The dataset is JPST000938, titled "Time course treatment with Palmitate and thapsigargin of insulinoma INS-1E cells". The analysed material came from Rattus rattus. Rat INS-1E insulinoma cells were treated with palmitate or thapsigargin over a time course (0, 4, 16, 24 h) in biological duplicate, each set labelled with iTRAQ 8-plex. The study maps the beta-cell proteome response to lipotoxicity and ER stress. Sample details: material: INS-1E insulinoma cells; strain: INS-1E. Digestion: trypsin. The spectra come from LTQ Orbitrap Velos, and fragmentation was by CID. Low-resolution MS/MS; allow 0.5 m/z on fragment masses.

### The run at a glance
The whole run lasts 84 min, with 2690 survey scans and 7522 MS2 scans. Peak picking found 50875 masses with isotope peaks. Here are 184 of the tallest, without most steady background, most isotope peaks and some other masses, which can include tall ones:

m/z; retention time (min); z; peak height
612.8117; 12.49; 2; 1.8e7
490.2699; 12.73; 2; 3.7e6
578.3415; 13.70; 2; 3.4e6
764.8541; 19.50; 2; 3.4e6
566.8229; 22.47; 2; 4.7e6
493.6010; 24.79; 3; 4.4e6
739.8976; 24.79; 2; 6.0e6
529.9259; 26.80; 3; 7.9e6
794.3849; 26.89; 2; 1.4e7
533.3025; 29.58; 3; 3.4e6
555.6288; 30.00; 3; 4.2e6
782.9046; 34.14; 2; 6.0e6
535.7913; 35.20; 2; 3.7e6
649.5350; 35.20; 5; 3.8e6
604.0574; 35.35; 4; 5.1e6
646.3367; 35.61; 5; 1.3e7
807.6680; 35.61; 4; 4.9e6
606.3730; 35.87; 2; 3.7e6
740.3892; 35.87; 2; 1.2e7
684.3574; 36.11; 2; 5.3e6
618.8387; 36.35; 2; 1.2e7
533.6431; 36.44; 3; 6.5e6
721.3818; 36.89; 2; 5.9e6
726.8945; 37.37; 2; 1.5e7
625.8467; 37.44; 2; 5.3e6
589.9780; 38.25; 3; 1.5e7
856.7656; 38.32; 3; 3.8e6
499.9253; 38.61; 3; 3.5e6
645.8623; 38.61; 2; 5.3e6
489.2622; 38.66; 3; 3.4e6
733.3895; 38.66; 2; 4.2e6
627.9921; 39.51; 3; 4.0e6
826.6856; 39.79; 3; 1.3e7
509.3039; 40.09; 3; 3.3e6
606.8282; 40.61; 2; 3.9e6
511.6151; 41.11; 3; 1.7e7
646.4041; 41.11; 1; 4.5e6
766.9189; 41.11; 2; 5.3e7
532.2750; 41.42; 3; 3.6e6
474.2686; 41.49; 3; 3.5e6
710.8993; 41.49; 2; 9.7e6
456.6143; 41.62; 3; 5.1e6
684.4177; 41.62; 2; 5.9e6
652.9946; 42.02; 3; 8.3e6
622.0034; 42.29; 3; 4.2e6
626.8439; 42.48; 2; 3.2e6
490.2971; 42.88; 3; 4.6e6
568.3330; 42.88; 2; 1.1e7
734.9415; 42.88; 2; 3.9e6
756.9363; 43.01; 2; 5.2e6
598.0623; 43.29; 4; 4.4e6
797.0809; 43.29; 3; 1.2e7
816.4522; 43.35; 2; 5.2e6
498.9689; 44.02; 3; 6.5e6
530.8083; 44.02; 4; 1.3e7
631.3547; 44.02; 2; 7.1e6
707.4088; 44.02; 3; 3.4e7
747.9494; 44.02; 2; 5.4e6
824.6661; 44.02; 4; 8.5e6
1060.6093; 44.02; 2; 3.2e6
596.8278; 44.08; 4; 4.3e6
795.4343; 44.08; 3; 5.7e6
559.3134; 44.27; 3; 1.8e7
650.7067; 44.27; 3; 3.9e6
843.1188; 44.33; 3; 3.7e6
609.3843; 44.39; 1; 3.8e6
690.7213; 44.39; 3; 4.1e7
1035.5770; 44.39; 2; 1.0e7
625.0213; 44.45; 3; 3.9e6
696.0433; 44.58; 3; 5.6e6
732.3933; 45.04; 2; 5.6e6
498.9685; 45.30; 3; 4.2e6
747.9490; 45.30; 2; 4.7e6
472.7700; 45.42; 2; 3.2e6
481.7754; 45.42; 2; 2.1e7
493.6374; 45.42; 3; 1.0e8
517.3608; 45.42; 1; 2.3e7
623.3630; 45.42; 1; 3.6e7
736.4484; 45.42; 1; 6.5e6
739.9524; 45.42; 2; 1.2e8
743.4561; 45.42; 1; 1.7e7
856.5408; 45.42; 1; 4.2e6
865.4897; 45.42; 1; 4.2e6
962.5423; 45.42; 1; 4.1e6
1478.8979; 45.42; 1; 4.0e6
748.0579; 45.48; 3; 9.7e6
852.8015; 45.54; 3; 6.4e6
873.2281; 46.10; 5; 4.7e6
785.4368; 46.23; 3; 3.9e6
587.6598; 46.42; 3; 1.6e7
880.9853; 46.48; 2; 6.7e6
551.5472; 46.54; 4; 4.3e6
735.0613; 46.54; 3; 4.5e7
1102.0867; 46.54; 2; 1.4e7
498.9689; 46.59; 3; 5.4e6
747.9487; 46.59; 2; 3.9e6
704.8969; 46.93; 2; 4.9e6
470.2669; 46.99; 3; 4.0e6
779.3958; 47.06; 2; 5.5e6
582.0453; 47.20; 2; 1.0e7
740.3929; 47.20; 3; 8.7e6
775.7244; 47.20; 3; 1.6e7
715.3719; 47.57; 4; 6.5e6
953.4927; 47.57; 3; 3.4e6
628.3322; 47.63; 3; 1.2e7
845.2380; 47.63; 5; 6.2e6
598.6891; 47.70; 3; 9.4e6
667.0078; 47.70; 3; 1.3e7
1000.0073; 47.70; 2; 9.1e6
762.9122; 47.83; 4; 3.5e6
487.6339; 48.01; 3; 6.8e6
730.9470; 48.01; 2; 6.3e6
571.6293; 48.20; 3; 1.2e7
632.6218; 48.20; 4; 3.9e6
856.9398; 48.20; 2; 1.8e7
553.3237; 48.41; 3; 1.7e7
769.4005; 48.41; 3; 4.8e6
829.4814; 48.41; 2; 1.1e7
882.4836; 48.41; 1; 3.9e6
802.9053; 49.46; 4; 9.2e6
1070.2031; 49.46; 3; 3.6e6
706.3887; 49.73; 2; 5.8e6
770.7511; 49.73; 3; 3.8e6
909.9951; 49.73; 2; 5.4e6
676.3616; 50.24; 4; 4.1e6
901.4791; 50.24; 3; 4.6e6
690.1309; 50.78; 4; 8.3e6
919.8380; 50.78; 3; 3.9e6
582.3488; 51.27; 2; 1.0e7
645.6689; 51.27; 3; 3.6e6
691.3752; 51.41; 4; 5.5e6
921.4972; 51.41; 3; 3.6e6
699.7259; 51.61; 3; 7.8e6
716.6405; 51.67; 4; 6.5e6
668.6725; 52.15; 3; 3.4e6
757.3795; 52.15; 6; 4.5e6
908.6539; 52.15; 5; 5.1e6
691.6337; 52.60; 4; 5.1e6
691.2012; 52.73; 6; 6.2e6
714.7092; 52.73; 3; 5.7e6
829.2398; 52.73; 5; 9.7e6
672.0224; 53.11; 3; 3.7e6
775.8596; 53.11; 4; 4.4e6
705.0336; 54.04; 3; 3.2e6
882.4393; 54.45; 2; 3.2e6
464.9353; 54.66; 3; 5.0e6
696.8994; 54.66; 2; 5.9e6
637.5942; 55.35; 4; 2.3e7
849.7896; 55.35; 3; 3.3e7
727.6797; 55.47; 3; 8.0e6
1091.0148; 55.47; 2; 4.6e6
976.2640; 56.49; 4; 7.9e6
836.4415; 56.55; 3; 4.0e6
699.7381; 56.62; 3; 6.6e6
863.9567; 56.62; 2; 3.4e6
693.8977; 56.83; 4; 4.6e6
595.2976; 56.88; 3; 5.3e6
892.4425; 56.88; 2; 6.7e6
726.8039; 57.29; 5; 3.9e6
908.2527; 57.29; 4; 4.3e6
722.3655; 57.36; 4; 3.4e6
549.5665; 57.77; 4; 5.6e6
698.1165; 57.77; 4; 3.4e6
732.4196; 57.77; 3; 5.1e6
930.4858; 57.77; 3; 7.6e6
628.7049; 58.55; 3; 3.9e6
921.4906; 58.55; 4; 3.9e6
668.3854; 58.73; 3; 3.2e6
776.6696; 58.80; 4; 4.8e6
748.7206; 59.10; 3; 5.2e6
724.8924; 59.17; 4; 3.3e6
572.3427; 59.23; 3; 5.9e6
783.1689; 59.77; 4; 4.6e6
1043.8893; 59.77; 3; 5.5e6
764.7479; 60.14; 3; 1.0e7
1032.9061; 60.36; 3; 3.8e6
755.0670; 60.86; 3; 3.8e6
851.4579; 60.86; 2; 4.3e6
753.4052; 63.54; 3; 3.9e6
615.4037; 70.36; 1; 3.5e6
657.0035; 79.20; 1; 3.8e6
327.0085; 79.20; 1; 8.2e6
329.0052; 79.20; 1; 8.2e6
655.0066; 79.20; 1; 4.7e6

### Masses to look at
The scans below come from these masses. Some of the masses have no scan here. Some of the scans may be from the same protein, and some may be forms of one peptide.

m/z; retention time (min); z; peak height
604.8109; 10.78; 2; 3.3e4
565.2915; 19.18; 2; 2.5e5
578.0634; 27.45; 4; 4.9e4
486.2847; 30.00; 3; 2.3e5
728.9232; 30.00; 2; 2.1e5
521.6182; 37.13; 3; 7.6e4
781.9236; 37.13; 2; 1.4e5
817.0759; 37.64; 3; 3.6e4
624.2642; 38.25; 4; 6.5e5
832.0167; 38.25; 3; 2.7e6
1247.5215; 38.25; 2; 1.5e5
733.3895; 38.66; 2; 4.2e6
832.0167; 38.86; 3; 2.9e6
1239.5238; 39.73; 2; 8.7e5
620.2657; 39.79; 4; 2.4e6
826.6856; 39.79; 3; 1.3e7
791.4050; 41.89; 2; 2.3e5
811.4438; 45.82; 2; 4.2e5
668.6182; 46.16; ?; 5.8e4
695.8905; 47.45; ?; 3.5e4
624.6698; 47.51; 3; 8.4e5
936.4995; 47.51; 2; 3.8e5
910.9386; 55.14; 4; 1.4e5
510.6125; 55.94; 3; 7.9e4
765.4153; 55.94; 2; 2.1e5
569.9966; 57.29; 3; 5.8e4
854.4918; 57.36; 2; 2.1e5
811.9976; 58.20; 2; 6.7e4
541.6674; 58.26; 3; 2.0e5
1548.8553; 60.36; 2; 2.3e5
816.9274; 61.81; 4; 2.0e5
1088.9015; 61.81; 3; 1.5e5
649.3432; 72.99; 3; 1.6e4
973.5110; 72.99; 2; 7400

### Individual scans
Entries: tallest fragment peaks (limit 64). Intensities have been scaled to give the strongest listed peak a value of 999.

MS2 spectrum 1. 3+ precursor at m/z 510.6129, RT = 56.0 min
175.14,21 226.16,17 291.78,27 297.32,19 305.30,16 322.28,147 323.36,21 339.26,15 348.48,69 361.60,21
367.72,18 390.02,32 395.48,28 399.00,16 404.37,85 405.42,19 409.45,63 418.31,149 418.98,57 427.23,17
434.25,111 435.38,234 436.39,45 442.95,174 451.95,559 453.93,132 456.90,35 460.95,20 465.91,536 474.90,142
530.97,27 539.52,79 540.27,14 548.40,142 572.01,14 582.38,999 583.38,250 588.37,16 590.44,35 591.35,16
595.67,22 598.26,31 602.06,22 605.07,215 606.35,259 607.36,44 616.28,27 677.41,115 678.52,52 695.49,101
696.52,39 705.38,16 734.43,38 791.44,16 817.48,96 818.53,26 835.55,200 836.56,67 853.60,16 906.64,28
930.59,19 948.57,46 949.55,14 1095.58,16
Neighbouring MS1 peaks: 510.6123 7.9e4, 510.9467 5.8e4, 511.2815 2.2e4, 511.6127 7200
First choice: (+304.21)-EGDAGTIFLFR
Confidence in the match: firm, 99%
Assignments:
175.14,y1
291.78,y4++
322.28,y2
348.48,y5++
409.45,b6-H2O++
434.25,b1
435.38,y3
436.39,y3 M+1
453.93,y8-H2O++
465.91,b7-H2O++
474.90,b7++
539.52,b8-H2O++
548.40,b8++
582.38,y4
583.38,y4 M+1
605.07,b9++
606.35,b3
607.36,b3 M+1
677.41,b4
695.49,y5
696.52,y5 M+1
734.43,b5
817.48,b6-H2O
818.53,b6-H2O M+1
835.55,b6 or y7-H2O
853.60,y7
906.64,y8-H2O
948.57,b7
949.55,b7 M+1
1095.58,b8

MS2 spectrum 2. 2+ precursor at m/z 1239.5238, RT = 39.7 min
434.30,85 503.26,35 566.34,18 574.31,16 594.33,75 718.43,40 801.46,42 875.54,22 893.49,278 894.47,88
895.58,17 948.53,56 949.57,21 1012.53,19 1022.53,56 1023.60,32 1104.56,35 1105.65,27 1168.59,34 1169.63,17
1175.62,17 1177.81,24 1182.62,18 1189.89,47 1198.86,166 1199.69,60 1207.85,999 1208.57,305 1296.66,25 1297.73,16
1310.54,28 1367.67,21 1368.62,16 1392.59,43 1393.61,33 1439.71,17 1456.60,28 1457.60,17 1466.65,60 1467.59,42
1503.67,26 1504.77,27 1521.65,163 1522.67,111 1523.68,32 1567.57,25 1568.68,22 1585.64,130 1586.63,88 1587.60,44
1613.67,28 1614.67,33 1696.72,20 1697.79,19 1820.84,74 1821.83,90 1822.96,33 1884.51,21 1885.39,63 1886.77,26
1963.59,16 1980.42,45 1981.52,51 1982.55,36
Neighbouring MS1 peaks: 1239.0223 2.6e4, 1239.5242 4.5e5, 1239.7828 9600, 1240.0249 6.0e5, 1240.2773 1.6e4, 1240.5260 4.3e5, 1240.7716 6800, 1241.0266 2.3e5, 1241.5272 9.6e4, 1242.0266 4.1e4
First choice: (+304.21)-EC(+57.02)PSDEC(+57.02)GAGVFM(+15.99)GSHFDR
Confidence in the match: firm, 99%
Assignments:
434.30,b1
566.34,a2
574.31,y4
594.33,b2
718.43,y6
875.54,b5-H2O
893.49,b5
894.47,b5 M+1
1012.53,y8
1022.53,b6
1023.60,b6 M+1
1168.59,y10
1169.63,y10 M+1
1296.66,y12
1297.73,y12 M+1
1310.54,b9
1367.67,b10
1368.62,b10 M+1
1456.60,y13
1457.60,y13 M+1
1466.65,b11
1467.59,b11 M+1
1585.64,y14
1586.63,y14 M+1
1613.67,b12
1614.67,b12 M+1
1886.77,b15-H2O

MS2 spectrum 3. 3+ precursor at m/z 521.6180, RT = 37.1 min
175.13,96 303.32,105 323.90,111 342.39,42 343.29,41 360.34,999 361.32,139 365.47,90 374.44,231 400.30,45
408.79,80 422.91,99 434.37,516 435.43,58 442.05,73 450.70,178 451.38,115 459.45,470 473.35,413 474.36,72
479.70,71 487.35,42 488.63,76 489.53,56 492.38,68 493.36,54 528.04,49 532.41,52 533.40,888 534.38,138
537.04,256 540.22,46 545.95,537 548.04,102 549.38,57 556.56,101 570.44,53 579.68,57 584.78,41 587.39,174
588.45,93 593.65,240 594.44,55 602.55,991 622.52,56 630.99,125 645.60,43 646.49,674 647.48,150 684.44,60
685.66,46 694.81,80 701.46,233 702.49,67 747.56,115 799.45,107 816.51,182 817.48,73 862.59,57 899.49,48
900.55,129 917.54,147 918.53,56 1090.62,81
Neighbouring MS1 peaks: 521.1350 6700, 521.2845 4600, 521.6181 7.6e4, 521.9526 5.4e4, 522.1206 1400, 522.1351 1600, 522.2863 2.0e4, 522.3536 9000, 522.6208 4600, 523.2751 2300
First choice: (+304.21)-EVLTDNNLGQR
Confidence in the match: firm, 99%
Assignments:
175.13,y1
303.32,y2
323.90,b3++
360.34,y3
361.32,y3 M+1
374.44,b4++
408.79,y7++
422.91,b5-H2O++
434.37,b1
435.43,b1 M+1
459.45,y8++
473.35,y4
474.36,y4 M+1
533.40,b2
534.38,b2 M+1
537.04,b7-H2O++
545.95,b7++
556.56,y10-H2O++
587.39,y5
593.65,b8-H2O++
602.55,b8++
630.99,b9++
646.49,b3
647.48,b3 M+1
684.44,y6-NH3
694.81,b10++
701.46,y6
702.49,y6 M+1
747.56,b4
799.45,y7-NH3
816.51,y7
817.48,y7 M+1
862.59,b5
899.49,y8-H2O
900.55,y8-NH3
917.54,y8
918.53,y8 M+1
1090.62,b7

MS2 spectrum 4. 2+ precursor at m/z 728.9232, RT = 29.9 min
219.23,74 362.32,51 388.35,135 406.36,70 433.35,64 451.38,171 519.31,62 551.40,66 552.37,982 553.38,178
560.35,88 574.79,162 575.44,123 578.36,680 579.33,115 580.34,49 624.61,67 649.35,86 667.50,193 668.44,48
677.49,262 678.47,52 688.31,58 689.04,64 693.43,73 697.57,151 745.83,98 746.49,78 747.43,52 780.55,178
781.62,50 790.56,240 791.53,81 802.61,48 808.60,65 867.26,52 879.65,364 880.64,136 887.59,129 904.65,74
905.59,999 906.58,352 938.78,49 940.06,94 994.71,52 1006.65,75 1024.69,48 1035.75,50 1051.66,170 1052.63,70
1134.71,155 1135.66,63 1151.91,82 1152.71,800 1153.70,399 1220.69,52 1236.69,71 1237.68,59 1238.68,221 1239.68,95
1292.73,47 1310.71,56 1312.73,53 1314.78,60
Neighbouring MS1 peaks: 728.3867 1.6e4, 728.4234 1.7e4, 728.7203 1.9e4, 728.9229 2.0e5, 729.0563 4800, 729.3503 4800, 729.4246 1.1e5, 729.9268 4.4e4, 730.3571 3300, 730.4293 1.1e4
First choice: (+304.21)-TGDVIDTK(+304.21)
Confidence in the match: firm, 99%
Assignments:
406.36,b1
433.35,y1-H2O
451.38,y1
552.37,y2
553.38,y2 M+1
560.35,b3-H2O
578.36,b3
579.33,b3 M+1
667.50,y3
668.44,y3 M+1
677.49,b4
678.47,b4 M+1
780.55,y4
781.62,y4 M+1
790.56,b5
791.53,b5 M+1
879.65,y5
880.64,y5 M+1
887.59,b6-H2O
905.59,b6
906.58,b6 M+1
994.71,y6
1006.65,b7
1051.66,y7
1052.63,y7 M+1

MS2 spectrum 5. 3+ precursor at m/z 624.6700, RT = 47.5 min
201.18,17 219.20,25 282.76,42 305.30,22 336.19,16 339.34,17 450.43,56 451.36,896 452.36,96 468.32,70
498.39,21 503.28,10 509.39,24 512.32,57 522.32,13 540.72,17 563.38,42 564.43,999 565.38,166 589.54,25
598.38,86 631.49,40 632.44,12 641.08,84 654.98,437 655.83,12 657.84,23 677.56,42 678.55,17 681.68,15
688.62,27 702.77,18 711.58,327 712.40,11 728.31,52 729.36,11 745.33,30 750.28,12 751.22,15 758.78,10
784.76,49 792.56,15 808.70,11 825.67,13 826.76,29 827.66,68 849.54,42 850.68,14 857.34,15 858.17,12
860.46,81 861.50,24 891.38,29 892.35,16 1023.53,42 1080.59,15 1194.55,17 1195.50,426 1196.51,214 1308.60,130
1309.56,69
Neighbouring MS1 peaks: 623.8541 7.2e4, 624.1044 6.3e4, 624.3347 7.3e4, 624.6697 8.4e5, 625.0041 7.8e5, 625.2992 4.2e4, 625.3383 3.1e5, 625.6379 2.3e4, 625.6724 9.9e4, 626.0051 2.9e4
First choice: (+304.21)-YYNDYGDIIK(+304.21)
Confidence in the match: firm, 99%
Assignments:
282.76,y2++
451.36,y1
452.36,y1 M+1
468.32,b1
512.32,b5++
564.43,y2
565.38,y2 M+1
589.54,b7-H2O++
598.38,b7++
631.49,b2
632.44,b2 M+1
654.98,b8++
677.56,y3
678.55,y3 M+1
711.58,b9++
728.31,b3-NH3
729.36,b3-NH3 M+1
745.33,b3
849.54,y5
850.68,y5 M+1
860.46,b4
861.50,b4 M+1
1023.53,b5
1195.50,b7
1196.51,b7 M+1
1308.60,b8
1309.56,b8 M+1

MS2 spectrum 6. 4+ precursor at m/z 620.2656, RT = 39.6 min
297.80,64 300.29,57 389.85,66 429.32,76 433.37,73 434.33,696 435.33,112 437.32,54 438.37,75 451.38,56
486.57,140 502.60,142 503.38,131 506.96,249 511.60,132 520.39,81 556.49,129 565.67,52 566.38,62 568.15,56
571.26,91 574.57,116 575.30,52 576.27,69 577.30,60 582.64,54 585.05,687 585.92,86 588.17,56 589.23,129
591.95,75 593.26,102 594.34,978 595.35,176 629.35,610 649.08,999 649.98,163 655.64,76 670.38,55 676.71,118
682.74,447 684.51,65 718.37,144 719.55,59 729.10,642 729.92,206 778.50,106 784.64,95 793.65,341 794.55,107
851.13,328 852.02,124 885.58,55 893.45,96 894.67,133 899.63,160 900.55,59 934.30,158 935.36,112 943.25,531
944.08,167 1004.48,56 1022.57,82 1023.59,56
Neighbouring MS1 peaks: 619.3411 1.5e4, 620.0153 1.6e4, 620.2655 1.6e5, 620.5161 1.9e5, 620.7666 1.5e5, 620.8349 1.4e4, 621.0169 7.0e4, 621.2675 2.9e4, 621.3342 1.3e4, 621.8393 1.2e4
The same neutral mass as scan 2, at another charge and at about the same time. Shared peaks include that scan's b1, b2, b5, b6 and y6.
First choice: (+304.21)-EC(+57.02)PSDEC(+57.02)GAGVFM(+15.99)GSHFDR
Confidence in the match: firm, 99%
Assignments:
434.33,b1
435.33,b1 M+1
437.32,y3
486.57,y13+++
506.96,y8++
556.49,y9++
566.38,a2
585.05,y10++
594.34,b2
595.35,b2 M+1
629.35,y17+++
649.08,y12++
682.74,y18+++
684.51,b10++
718.37,y6
719.55,y6 M+1
729.10,y13++
778.50,b4
793.65,y14++
851.13,y15++
893.45,b5
894.67,y16++
943.25,y17++
1004.48,b6-H2O
1022.57,b6
1023.59,b6 M+1

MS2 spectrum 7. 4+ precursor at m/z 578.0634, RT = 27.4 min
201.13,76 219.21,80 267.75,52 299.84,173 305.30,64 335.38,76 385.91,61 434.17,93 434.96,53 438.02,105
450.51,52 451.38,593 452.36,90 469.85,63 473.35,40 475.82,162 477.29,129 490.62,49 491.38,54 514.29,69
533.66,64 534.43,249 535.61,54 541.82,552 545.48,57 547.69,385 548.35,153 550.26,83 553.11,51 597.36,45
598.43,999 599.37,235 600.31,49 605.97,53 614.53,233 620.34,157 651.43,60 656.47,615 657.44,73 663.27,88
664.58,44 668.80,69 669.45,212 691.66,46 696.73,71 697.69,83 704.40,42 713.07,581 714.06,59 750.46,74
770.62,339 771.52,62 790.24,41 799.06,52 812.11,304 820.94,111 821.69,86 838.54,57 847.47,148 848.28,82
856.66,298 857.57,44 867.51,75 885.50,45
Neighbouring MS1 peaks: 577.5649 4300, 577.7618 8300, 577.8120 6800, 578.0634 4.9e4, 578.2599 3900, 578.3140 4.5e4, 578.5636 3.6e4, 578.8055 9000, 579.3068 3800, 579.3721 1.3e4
First choice: (+304.21)-GDASK(+304.21)EDIDTAM(+15.99)K(+304.21)
Confidence in the match: firm, 99%
Assignments:
299.84,y2++
451.38,y1
452.36,y1 M+1
477.29,b2
534.43,b5++
548.35,b3
598.43,y2
599.37,y2 M+1
651.43,y3-H2O
656.47,b7++
669.45,y3
713.07,b8++
770.62,b9++ or y4
812.11,b10-H2O++
820.94,b10++
847.47,b11-H2O++
856.66,b11++
867.51,y5-H2O
885.50,y5

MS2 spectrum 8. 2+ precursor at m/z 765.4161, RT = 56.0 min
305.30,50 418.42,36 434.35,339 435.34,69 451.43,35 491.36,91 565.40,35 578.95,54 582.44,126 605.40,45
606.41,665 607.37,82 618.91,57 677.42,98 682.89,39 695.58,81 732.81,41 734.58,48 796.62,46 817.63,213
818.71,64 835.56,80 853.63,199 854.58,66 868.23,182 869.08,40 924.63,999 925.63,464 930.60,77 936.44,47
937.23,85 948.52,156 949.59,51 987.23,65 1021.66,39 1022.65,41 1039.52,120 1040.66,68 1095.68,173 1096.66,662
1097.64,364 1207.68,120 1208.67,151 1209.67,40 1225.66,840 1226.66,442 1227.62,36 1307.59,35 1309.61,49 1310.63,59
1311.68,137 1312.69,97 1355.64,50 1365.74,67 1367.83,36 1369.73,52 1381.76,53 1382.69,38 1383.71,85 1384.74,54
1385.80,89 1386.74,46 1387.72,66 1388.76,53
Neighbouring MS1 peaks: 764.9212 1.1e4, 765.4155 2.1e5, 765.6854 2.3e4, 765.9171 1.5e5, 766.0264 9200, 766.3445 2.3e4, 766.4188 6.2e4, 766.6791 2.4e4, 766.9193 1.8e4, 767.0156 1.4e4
The same neutral mass as scan 1, in a different charge state and at about the same time. The peaks in common include that scan's b4, b5, b7, b8, y3, y4, y5 and y7.
First choice: (+304.21)-EGDAGTIFLFR
Confidence in the match: firm, 99%
Assignments:
305.30,y2-NH3
434.35,b1
435.34,y3
491.36,b2
565.40,y4-NH3
582.44,y4
606.41,b3
607.37,b3 M+1
677.42,b4
695.58,y5
734.58,b5
796.62,y6
817.63,b6-H2O
818.71,b6-H2O M+1
835.56,b6 or y7-H2O
853.63,y7
854.58,y7 M+1
924.63,y8
925.63,y8 M+1
930.60,b7-H2O
948.52,b7
949.59,b7 M+1
1021.66,y9-H2O
1022.65,y9-NH3
1039.52,y9
1040.66,y9 M+1
1095.68,b8
1096.66,y10
1097.64,y10 M+1
1208.67,b9
1209.67,b9 M+1

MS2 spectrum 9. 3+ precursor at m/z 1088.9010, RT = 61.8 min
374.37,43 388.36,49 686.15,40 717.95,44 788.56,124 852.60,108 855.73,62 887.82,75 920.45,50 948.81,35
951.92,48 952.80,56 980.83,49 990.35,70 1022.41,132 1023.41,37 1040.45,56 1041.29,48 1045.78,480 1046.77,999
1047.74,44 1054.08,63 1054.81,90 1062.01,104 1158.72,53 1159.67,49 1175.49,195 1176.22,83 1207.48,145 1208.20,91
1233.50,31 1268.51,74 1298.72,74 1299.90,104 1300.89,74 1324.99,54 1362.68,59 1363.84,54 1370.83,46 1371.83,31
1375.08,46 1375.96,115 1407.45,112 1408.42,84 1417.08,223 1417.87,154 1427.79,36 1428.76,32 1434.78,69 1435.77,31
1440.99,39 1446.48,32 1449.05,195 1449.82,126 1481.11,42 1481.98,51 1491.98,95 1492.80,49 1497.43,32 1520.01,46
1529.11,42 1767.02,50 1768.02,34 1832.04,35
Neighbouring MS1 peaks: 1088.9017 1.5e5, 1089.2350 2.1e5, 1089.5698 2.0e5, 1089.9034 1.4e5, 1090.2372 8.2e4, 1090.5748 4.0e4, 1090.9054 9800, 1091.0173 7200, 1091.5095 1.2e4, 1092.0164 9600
First choice: (+304.21)-M(+15.99)TLADIERIAPLEEGM(+15.99)LPFNLAEAQR
Confidence in the match: firm, 99%
Assignments:
374.37,y3
852.60,b5
887.82,b13++
948.81,y8
951.92,y17++
980.83,b15++
1045.78,y9
1158.72,y10
1159.67,y10 M+1
1207.48,y21++
1362.68,y12
1407.45,y25++
1417.08,b10-H2O
1434.78,b10
1435.77,b10 M+1
1446.48,b23++
1481.98,b24++
1491.98,y13
1492.80,y13 M+1

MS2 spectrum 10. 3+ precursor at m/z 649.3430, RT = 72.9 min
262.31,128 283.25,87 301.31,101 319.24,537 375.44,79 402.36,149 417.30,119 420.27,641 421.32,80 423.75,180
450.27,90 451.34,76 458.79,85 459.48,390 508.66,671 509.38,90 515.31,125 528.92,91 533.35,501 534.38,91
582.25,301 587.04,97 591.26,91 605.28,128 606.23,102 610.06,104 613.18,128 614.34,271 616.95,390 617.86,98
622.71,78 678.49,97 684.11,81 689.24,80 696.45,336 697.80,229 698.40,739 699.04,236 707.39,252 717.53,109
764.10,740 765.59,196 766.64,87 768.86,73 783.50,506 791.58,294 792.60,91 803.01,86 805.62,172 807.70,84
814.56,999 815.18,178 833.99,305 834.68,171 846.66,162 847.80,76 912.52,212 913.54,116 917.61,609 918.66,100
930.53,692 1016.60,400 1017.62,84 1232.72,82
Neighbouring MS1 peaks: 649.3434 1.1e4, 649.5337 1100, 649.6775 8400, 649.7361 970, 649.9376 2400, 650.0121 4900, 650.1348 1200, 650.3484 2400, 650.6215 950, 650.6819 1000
First choice: (+304.21)-DSPIEAVFSYLTGSR
Confidence in the match: firm, 99%
Assignments:
262.31,y2
319.24,y3
420.27,y4 or b1
459.48,b6++
508.66,b7++
515.31,y9++ or y5-H2O
533.35,y5
534.38,y5 M+1
582.25,b8++
616.95,b9-H2O++
696.45,y6
698.40,b10-H2O++
707.39,b10++
717.53,b4
764.10,y14++ or b11++
783.50,y7
805.62,b12-H2O++
814.56,b12++
833.99,b13-H2O++
912.52,y8-H2O
913.54,y8-H2O M+1
917.61,b6
918.66,b6 M+1
930.53,y8
1016.60,b7
1017.62,b7 M+1
1232.72,b9-H2O

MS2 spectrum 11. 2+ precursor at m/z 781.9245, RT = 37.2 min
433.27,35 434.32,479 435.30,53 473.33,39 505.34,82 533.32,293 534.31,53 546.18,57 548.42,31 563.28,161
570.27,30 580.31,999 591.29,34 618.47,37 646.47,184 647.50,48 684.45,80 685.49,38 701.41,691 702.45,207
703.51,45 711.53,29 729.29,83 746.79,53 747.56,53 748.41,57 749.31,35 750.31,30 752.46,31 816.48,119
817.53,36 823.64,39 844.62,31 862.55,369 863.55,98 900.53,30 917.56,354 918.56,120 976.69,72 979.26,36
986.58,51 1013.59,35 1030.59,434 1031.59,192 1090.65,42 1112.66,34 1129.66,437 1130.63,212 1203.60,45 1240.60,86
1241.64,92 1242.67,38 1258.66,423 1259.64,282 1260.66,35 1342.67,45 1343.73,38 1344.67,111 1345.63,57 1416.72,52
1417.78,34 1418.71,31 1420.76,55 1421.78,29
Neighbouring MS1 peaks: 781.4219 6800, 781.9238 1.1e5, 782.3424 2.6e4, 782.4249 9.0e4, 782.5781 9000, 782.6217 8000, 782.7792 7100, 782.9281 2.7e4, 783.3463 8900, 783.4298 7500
The same neutral mass as scan 3, in a different charge state and at about the same time. Shared peaks include scan 3's b3, b4, b5, b7, y4, y6, y7 and y8.
First choice: (+304.21)-EVLTDNNLGQR
Confidence in the match: firm, 99%
Assignments:
434.32,b1
435.30,b1 M+1
473.33,y4
505.34,a2
533.32,b2
534.31,b2 M+1
570.27,y5-NH3
618.47,a3
646.47,b3
647.50,b3 M+1
684.45,y6-NH3
685.49,y6-NH3 M+1
701.41,y6
702.45,y6 M+1
747.56,b4
816.48,y7
817.53,y7 M+1
844.62,b5-H2O
862.55,b5
863.55,b5 M+1
900.53,y8-NH3
917.56,y8
918.56,y8 M+1
976.69,b6
1013.59,y9-NH3
1030.59,y9
1031.59,y9 M+1
1090.65,b7
1112.66,y10-NH3
1129.66,y10
1130.63,y10 M+1
1203.60,b8

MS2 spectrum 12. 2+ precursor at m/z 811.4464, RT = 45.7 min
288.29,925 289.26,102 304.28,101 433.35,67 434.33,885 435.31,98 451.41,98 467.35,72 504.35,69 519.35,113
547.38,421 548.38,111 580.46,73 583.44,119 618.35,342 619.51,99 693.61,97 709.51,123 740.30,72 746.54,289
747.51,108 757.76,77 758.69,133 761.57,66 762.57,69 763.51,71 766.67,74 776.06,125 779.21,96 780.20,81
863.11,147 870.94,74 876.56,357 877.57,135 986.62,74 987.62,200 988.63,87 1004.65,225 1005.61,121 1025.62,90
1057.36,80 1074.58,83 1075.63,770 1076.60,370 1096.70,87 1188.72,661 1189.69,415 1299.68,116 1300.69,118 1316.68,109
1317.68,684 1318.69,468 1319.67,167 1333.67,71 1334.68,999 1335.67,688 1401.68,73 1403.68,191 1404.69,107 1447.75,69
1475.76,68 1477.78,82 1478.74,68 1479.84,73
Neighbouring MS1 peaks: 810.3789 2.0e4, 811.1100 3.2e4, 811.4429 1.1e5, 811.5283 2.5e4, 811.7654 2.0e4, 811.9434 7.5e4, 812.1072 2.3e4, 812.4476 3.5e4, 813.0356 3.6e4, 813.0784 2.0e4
First choice: none found

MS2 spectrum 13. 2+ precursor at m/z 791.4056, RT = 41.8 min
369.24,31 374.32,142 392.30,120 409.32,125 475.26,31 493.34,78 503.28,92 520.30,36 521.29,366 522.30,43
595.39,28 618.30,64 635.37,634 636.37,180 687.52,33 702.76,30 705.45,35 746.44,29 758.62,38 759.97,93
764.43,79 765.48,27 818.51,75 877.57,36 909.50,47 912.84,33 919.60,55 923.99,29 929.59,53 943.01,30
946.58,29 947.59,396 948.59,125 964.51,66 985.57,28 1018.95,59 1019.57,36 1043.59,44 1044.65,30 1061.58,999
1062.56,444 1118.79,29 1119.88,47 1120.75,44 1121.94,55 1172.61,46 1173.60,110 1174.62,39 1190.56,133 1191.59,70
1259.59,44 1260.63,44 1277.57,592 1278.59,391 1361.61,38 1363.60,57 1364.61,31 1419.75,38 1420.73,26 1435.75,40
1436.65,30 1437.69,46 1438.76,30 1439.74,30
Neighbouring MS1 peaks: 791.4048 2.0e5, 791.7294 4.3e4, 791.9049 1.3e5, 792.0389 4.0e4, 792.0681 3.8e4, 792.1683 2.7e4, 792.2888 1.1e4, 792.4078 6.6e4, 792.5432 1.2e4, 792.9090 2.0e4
First choice: (+304.21)-SEPSLEPESFR
Confidence in the match: firm, 99%
Assignments:
392.30,b1
409.32,y3
493.34,a2
503.28,b2-H2O
520.30,y4-H2O
521.29,b2
522.30,b2 M+1
635.37,y5
636.37,y5 M+1
687.52,b4-H2O
705.45,b4
746.44,y6-H2O
764.43,y6
765.48,y6 M+1
818.51,b5
877.57,y7
929.59,b6-H2O
946.58,y8-H2O
947.59,b6
948.59,b6 M+1
964.51,y8
1043.59,y9-H2O
1061.58,y9
1062.56,y9 M+1
1172.61,y10-H2O
1173.60,b8
1174.62,b8 M+1
1190.56,y10
1191.59,y10 M+1
1260.63,b9

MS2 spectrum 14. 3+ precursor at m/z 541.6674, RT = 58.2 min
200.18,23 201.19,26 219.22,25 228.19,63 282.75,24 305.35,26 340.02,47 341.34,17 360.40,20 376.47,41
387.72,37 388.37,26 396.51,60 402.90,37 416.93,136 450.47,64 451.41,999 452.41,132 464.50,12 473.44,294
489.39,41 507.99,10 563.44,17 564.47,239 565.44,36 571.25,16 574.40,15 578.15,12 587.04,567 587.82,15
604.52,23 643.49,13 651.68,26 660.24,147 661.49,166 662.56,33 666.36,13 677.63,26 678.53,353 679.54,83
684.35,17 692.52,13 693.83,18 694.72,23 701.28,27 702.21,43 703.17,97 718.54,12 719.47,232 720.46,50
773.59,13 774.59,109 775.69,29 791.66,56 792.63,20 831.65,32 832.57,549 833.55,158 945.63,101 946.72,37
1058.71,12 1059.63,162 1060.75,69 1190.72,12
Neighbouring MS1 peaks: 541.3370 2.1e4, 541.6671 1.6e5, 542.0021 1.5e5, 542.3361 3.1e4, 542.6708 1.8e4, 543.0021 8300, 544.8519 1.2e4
First choice: (+304.21)-ALDDILNLK(+304.21)
Confidence in the match: firm, 99%
Assignments:
282.75,y2++
340.02,y3++
376.47,b1
396.51,y4++
416.93,b5++
451.41,y1
452.41,y1 M+1
473.44,b6++
489.39,b2
564.47,y2
565.44,y2 M+1
587.04,b8++
604.52,b3
661.49,y3-NH3
662.56,y3-NH3 M+1
678.53,y3
679.54,y3 M+1
719.47,b4
720.46,b4 M+1
774.59,y4-NH3
775.69,y4-NH3 M+1
791.66,y4
792.63,y4 M+1
832.57,b5
833.55,b5 M+1
945.63,b6
946.72,b6 M+1
1059.63,b7
1060.75,b7 M+1

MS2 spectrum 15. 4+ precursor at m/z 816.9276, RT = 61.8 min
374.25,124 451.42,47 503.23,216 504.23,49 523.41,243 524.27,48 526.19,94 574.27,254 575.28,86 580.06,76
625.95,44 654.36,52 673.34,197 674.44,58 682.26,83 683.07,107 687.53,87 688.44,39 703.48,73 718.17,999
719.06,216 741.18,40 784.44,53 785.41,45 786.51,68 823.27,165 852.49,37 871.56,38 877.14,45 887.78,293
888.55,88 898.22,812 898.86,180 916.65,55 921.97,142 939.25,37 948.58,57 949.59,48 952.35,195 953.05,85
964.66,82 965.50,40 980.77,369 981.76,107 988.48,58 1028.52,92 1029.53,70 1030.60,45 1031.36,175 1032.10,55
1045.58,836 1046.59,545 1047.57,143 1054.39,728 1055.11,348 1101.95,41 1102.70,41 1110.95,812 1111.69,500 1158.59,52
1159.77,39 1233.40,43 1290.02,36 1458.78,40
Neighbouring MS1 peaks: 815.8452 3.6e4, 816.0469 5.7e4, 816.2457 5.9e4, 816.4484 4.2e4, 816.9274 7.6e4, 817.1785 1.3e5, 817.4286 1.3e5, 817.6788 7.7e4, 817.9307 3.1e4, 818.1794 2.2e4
Same neutral mass as scan 9, in a different charge state and at about the same time. Recurring here: scan 9's b5, b13++, b15++, y3, y8, y9 and y10.
First choice: (+304.21)-M(+15.99)TLADIERIAPLEEGM(+15.99)LPFNLAEAQR
Confidence in the match: firm, 99%
Assignments:
374.25,y3
503.23,y4
504.23,y4 M+1
523.41,y9++
574.27,y5
575.28,y5 M+1
580.06,y10++
625.95,b8++
682.26,b9++ or y12++
687.53,y6
688.44,y6 M+1
718.17,b10++
784.44,y7-NH3
823.27,b12++
852.49,b5
887.78,b13++
948.58,y8
952.35,b14++
980.77,b15++
1028.52,y9-NH3
1029.53,y9-NH3 M+1
1045.58,y9
1046.59,y9 M+1
1054.39,b16++
1110.95,b17++
1158.59,y10
1159.77,y10 M+1

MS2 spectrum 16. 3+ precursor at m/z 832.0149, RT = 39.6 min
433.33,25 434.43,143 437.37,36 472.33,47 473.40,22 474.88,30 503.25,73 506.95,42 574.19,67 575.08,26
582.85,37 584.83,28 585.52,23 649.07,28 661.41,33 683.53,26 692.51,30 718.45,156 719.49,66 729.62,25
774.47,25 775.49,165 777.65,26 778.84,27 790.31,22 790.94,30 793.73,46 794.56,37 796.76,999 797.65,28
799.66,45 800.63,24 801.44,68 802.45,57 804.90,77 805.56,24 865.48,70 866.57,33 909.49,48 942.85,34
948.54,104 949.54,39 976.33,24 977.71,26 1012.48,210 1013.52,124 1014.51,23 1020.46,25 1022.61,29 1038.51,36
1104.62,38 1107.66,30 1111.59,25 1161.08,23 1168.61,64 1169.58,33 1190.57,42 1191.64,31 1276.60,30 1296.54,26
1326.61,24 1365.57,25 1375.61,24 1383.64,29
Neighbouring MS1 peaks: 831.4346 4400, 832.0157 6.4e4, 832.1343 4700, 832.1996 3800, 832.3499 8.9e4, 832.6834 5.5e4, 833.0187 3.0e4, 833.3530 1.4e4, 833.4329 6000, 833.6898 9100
Compared with scan 6, this peptide measures about 15.99 Da heavier. The peaks in common include that scan's b1, y3, y6, y10++ and y12++. Moved by the same mass: scan 6's b5 to 909.49, b6 to 1038.51.
First choice: (+304.21)-EC(+57.02)P(+15.99)SDEC(+57.02)GAGVFM(+15.99)GSHFDR
Confidence in the match: fair, 70%
Assignments:
434.43,b1
437.37,y3
584.83,y10++
649.07,y12++
661.41,y5
718.45,y6
719.49,y6 M+1
865.48,y7
866.57,y7 M+1
909.49,b5
1012.48,y8
1013.52,y8 M+1
1038.51,b6
1111.59,y9
1168.61,y10
1169.58,y10 M+1
1326.61,b9
1383.64,b10

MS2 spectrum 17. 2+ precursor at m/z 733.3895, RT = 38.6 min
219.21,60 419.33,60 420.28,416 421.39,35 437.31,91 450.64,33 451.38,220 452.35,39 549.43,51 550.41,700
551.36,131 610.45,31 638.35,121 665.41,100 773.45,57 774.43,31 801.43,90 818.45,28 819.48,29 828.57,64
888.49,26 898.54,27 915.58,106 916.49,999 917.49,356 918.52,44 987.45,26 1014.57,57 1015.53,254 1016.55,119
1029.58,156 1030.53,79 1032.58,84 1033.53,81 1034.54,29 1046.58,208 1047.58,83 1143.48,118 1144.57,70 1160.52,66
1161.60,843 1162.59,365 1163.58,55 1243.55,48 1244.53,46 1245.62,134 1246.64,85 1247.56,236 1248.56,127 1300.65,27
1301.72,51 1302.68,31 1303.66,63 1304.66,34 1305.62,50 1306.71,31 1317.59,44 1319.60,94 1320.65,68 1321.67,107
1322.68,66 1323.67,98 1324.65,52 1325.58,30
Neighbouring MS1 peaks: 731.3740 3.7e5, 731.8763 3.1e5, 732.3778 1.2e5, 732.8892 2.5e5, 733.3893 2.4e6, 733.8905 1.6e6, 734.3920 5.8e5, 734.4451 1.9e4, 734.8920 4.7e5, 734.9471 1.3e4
First choice: (+304.21)-MDDSYVK(+304.21)
Confidence in the match: fair, 80%
Assignments:
451.38,y1
452.35,y1 M+1
550.41,y2
551.36,b2
638.35,a3
888.49,a5
915.58,y5
916.49,b5
917.49,b5 M+1
1015.53,b6
1016.55,b6 M+1

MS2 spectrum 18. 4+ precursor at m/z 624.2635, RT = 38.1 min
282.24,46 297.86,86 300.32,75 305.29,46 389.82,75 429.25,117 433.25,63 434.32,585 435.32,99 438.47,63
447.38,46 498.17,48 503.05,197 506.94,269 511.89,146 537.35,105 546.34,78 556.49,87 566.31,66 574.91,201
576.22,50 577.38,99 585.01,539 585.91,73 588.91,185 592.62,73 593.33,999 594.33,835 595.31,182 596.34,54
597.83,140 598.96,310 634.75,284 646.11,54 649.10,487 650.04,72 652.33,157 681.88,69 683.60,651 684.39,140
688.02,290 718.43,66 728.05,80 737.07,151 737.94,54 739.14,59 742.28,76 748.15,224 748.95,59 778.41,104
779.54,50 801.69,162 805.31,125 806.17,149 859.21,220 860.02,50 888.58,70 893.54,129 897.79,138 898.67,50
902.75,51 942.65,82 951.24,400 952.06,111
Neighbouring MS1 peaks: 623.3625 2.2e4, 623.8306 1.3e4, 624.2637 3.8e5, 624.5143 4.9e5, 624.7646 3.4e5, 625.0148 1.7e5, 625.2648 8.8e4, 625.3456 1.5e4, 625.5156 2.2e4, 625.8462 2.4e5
Relative to scan 6, the neutral mass is about 15.99 Da heavier. Recurring here: scan 6's b1, b4 and y6. Moved by the same mass, divided by the ion's charge: that scan's y13++ to 737.07, y14++ to 801.69, y15++ to 859.21, y17++ to 951.24.
First choice: (+304.21)-EC(+57.02)PSDEC(+57.02)GAGVFM(+31.99)GSHFDR
Confidence in the match: good, 90%
Assignments:
434.32,b1
435.32,b1 M+1
566.31,a2
576.22,b2-H2O
718.43,y6
737.07,y13++
778.41,b4
779.54,b4 M+1
801.69,y14++
859.21,y15++
893.54,b5 or y16-H2O++
951.24,y17++

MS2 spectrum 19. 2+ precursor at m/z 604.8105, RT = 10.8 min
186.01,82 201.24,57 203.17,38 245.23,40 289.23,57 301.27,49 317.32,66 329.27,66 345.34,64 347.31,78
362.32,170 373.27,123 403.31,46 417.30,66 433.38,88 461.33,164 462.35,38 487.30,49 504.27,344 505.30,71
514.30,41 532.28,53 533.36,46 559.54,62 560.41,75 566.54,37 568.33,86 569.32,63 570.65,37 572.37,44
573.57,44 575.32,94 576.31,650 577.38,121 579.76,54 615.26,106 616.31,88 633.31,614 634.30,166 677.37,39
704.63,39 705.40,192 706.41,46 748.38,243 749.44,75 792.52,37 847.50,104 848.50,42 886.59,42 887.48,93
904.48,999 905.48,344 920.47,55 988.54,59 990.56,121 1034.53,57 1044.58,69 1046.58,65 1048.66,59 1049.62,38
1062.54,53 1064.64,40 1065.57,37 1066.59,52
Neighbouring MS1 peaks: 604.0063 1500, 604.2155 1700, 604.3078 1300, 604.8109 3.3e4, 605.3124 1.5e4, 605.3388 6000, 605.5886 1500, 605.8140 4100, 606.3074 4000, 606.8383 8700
First choice: (+304.21)-GVDESGANR
Confidence in the match: firm, 99%
Assignments:
289.23,y2
317.32,y6++
362.32,b1
417.30,y4
433.38,a2
461.33,b2
462.35,b2 M+1
487.30,y5-NH3
504.27,y5
505.30,y5 M+1
576.31,b3
577.38,b3 M+1
615.26,y6-H2O
633.31,y6
634.30,y6 M+1
677.37,a4
705.40,b4
706.41,b4 M+1
748.38,y7
749.44,y7 M+1
792.52,b5
847.50,y8
848.50,y8 M+1
920.47,b7
1034.53,b8

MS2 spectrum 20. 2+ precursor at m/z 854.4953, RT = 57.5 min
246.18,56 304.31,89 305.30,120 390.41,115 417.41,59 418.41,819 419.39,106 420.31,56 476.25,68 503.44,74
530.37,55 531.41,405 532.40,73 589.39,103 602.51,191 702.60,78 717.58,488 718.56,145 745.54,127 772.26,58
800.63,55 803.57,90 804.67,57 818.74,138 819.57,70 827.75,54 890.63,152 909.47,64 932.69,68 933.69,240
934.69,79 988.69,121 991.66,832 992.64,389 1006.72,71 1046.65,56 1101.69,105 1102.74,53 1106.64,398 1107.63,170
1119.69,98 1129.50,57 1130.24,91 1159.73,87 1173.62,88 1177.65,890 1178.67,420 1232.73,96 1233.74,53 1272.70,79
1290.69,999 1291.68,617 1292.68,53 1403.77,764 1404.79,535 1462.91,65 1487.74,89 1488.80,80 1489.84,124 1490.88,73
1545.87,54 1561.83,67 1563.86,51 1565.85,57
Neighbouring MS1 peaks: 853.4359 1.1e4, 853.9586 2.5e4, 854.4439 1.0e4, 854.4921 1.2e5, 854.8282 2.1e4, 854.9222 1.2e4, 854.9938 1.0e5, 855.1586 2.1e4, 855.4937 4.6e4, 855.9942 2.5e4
First choice: (+304.21)-LIADTSTIITEAR
Confidence in the match: firm, 99%
Assignments:
246.18,y2
390.41,a1
418.41,b1
419.39,b1 M+1
476.25,y4
503.44,a2
531.41,b2
532.40,b2 M+1
589.39,y5
602.51,b3
702.60,y6
717.58,b4
718.56,b4 M+1
800.63,b5-H2O
803.57,y7
804.67,y7 M+1
818.74,b5
819.57,b5 M+1
890.63,y8
988.69,b7-H2O
991.66,y9
992.64,y9 M+1
1006.72,b7
1101.69,b8-H2O
1106.64,y10
1107.63,y10 M+1
1119.69,b8
1159.73,y11-H2O
1177.65,y11
1178.67,y11 M+1
1232.73,b9
1233.74,b9 M+1
1272.70,y12-H2O
1290.69,y12
1291.68,y12 M+1
1462.91,b11

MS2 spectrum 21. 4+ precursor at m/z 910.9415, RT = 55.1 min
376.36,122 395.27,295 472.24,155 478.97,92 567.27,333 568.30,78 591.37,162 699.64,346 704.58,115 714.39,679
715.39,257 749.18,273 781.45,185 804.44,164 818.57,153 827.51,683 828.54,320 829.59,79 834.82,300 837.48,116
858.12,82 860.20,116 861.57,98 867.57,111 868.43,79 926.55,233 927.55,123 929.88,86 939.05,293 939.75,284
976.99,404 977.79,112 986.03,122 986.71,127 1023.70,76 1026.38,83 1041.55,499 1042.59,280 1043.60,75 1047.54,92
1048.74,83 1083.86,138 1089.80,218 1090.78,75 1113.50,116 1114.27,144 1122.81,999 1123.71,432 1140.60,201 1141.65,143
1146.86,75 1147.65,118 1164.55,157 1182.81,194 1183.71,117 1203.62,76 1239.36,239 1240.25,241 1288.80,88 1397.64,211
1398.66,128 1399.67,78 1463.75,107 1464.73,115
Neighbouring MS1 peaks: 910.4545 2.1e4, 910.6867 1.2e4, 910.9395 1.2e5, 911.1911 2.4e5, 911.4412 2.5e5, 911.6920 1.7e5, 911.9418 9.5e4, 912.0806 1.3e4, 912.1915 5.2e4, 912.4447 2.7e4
First choice: (+304.21)-ATNLNC(+57.02)SVIADVRHDGSEPC(+57.02)VDVLFGDGYR
Confidence in the match: firm, 99%
Assignments:
376.36,b1
395.27,y3
567.27,y5
568.30,y5 M+1
591.37,b3
699.64,y12++
704.58,b4
714.39,y6
715.39,y6 M+1
781.45,b19+++
818.57,b5
827.51,y7
828.54,y7 M+1
834.82,b20+++
860.20,b13++
926.55,y8
927.55,y8 M+1
939.05,b23+++
986.03,b15++
1041.55,y9
1042.59,y9 M+1
1047.54,b7-H2O
1089.80,y19++
1122.81,b18++
1140.60,y10
1141.65,y10 M+1
1164.55,b8
1182.81,y21++
1239.36,y22++
1288.80,y23++
1397.64,y12
1398.66,y12 M+1
1463.75,b11

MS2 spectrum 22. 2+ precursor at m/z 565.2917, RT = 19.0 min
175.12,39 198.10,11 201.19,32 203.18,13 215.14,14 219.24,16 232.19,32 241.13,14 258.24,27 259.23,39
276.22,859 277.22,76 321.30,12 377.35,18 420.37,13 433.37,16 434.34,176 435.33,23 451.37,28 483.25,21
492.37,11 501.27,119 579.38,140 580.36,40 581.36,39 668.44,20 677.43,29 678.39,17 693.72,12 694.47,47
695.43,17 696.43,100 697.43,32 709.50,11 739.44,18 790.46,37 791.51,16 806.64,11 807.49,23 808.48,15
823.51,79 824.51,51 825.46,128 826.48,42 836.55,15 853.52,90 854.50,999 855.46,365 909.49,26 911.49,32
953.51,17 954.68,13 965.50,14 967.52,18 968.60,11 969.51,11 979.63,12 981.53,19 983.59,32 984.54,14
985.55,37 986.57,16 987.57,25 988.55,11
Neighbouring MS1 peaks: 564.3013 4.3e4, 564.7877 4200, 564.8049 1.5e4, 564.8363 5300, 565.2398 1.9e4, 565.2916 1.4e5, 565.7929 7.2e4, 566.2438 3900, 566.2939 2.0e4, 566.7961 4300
First choice: (+304.21)-EFSADTR
Confidence in the match: fair, 80%
Assignments:
175.12,y1
258.24,y2-H2O
259.23,y2-NH3
276.22,y2
434.34,b1
435.33,b1 M+1
581.36,b2
668.44,b3
696.43,y6
697.43,y6 M+1
854.50,b5
855.46,b5 M+1

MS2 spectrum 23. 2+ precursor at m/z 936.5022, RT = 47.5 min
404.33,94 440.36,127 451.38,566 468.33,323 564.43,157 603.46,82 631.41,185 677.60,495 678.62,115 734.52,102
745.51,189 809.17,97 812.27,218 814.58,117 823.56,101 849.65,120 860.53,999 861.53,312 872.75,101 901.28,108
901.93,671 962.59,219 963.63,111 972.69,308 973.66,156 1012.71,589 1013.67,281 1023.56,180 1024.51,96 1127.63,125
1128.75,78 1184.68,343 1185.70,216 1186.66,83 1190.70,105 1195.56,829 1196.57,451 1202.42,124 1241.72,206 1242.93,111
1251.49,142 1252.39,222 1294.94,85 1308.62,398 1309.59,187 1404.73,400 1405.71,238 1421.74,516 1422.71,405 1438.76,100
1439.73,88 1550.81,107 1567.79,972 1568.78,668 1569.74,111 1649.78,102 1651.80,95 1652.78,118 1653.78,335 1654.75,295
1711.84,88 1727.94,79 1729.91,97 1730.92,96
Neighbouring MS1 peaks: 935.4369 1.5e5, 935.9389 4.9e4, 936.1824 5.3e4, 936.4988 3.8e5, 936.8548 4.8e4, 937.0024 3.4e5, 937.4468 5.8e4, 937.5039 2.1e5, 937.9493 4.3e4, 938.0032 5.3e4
Same neutral mass as scan 5, at another charge and at about the same time. The peaks in common include scan 5's b4, b5, b7, b8, y1, y2, y3 and y5.
First choice: (+304.21)-YYNDYGDIIK(+304.21)
Confidence in the match: firm, 99%
Assignments:
440.36,a1
451.38,y1
468.33,b1
564.43,y2
603.46,a2
631.41,b2
677.60,y3
678.62,y3 M+1
745.51,b3
849.65,y5
860.53,b4
861.53,b4 M+1
1012.71,y6
1013.67,y6 M+1
1023.56,b5
1024.51,b5 M+1
1127.63,y7
1128.75,y7 M+1
1195.56,b7
1196.57,b7 M+1
1241.72,y8
1308.62,b8
1309.59,b8 M+1
1404.73,y9
1405.71,y9 M+1
1421.74,b9
1422.71,b9 M+1

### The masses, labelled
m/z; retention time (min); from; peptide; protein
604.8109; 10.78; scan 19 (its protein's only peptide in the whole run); (+304.21)-GVDESGANR; Hspa14 (rests on one peptide)
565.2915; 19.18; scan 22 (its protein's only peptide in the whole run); (+304.21)-EFSADTR (uncertain); Wnk3, if the peptide is right (rests on one peptide)
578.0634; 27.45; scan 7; (+304.21)-GDASK(+304.21)EDIDTAM(+15.99)K(+304.21); Hadh
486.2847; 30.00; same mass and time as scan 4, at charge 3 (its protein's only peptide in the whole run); (+304.21)-TGDVIDTK(+304.21); Fam3c (rests on one peptide)
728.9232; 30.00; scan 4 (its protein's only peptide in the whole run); (+304.21)-TGDVIDTK(+304.21); Fam3c (rests on one peptide)
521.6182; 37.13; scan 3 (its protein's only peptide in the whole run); (+304.21)-EVLTDNNLGQR; Cux1 (rests on one peptide)
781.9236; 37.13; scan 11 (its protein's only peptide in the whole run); (+304.21)-EVLTDNNLGQR; Cux1 (rests on one peptide)
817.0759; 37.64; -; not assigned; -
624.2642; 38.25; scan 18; (+304.21)-EC(+57.02)PSDEC(+57.02)GAGVFM(+31.99)GSHFDR; Rps27a
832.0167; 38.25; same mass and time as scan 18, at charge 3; (+304.21)-EC(+57.02)PSDEC(+57.02)GAGVFM(+31.99)GSHFDR; Rps27a
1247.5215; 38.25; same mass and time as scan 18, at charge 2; (+304.21)-EC(+57.02)PSDEC(+57.02)GAGVFM(+31.99)GSHFDR; Rps27a
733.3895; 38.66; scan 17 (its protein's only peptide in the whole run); (+304.21)-MDDSYVK(+304.21) (uncertain); Fmod, if the peptide is right (rests on one peptide)
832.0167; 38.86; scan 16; (+304.21)-EC(+57.02)P(+15.99)SDEC(+57.02)GAGVFM(+15.99)GSHFDR (uncertain); Rps27a, if the peptide is right
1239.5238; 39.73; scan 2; (+304.21)-EC(+57.02)PSDEC(+57.02)GAGVFM(+15.99)GSHFDR; Rps27a
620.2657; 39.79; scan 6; (+304.21)-EC(+57.02)PSDEC(+57.02)GAGVFM(+15.99)GSHFDR; Rps27a
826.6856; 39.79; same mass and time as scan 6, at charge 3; (+304.21)-EC(+57.02)PSDEC(+57.02)GAGVFM(+15.99)GSHFDR; Rps27a
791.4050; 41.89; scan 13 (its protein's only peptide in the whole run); (+304.21)-SEPSLEPESFR; Zdhhc5 (rests on one peptide)
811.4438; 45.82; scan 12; not assigned; -
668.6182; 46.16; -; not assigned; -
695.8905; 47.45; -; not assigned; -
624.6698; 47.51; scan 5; (+304.21)-YYNDYGDIIK(+304.21); Stag2
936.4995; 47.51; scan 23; (+304.21)-YYNDYGDIIK(+304.21); Stag2
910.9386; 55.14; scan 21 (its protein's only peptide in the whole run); (+304.21)-ATNLNC(+57.02)SVIADVRHDGSEPC(+57.02)VDVLFGDGYR; Mrpl53 (rests on one peptide)
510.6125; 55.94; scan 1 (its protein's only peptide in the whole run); (+304.21)-EGDAGTIFLFR; Rmnd1 (rests on one peptide)
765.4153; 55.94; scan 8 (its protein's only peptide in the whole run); (+304.21)-EGDAGTIFLFR; Rmnd1 (rests on one peptide)
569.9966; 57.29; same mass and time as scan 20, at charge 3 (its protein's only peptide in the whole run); (+304.21)-LIADTSTIITEAR; Mtcl3 (rests on one peptide)
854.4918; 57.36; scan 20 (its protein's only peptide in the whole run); (+304.21)-LIADTSTIITEAR; Mtcl3 (rests on one peptide)
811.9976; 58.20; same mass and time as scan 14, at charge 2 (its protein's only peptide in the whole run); (+304.21)-ALDDILNLK(+304.21); Ikbkb (rests on one peptide)
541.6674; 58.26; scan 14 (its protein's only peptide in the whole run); (+304.21)-ALDDILNLK(+304.21); Ikbkb (rests on one peptide)
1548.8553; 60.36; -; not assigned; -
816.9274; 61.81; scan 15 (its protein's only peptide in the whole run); (+304.21)-M(+15.99)TLADIERIAPLEEGM(+15.99)LPFNLAEAQR; Slc25a13 (rests on one peptide)
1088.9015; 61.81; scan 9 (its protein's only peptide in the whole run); (+304.21)-M(+15.99)TLADIERIAPLEEGM(+15.99)LPFNLAEAQR; Slc25a13 (rests on one peptide)
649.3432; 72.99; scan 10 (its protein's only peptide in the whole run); (+304.21)-DSPIEAVFSYLTGSR; Nup98 (rests on one peptide)
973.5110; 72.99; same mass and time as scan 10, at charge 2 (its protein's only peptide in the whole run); (+304.21)-DSPIEAVFSYLTGSR; Nup98 (rests on one peptide)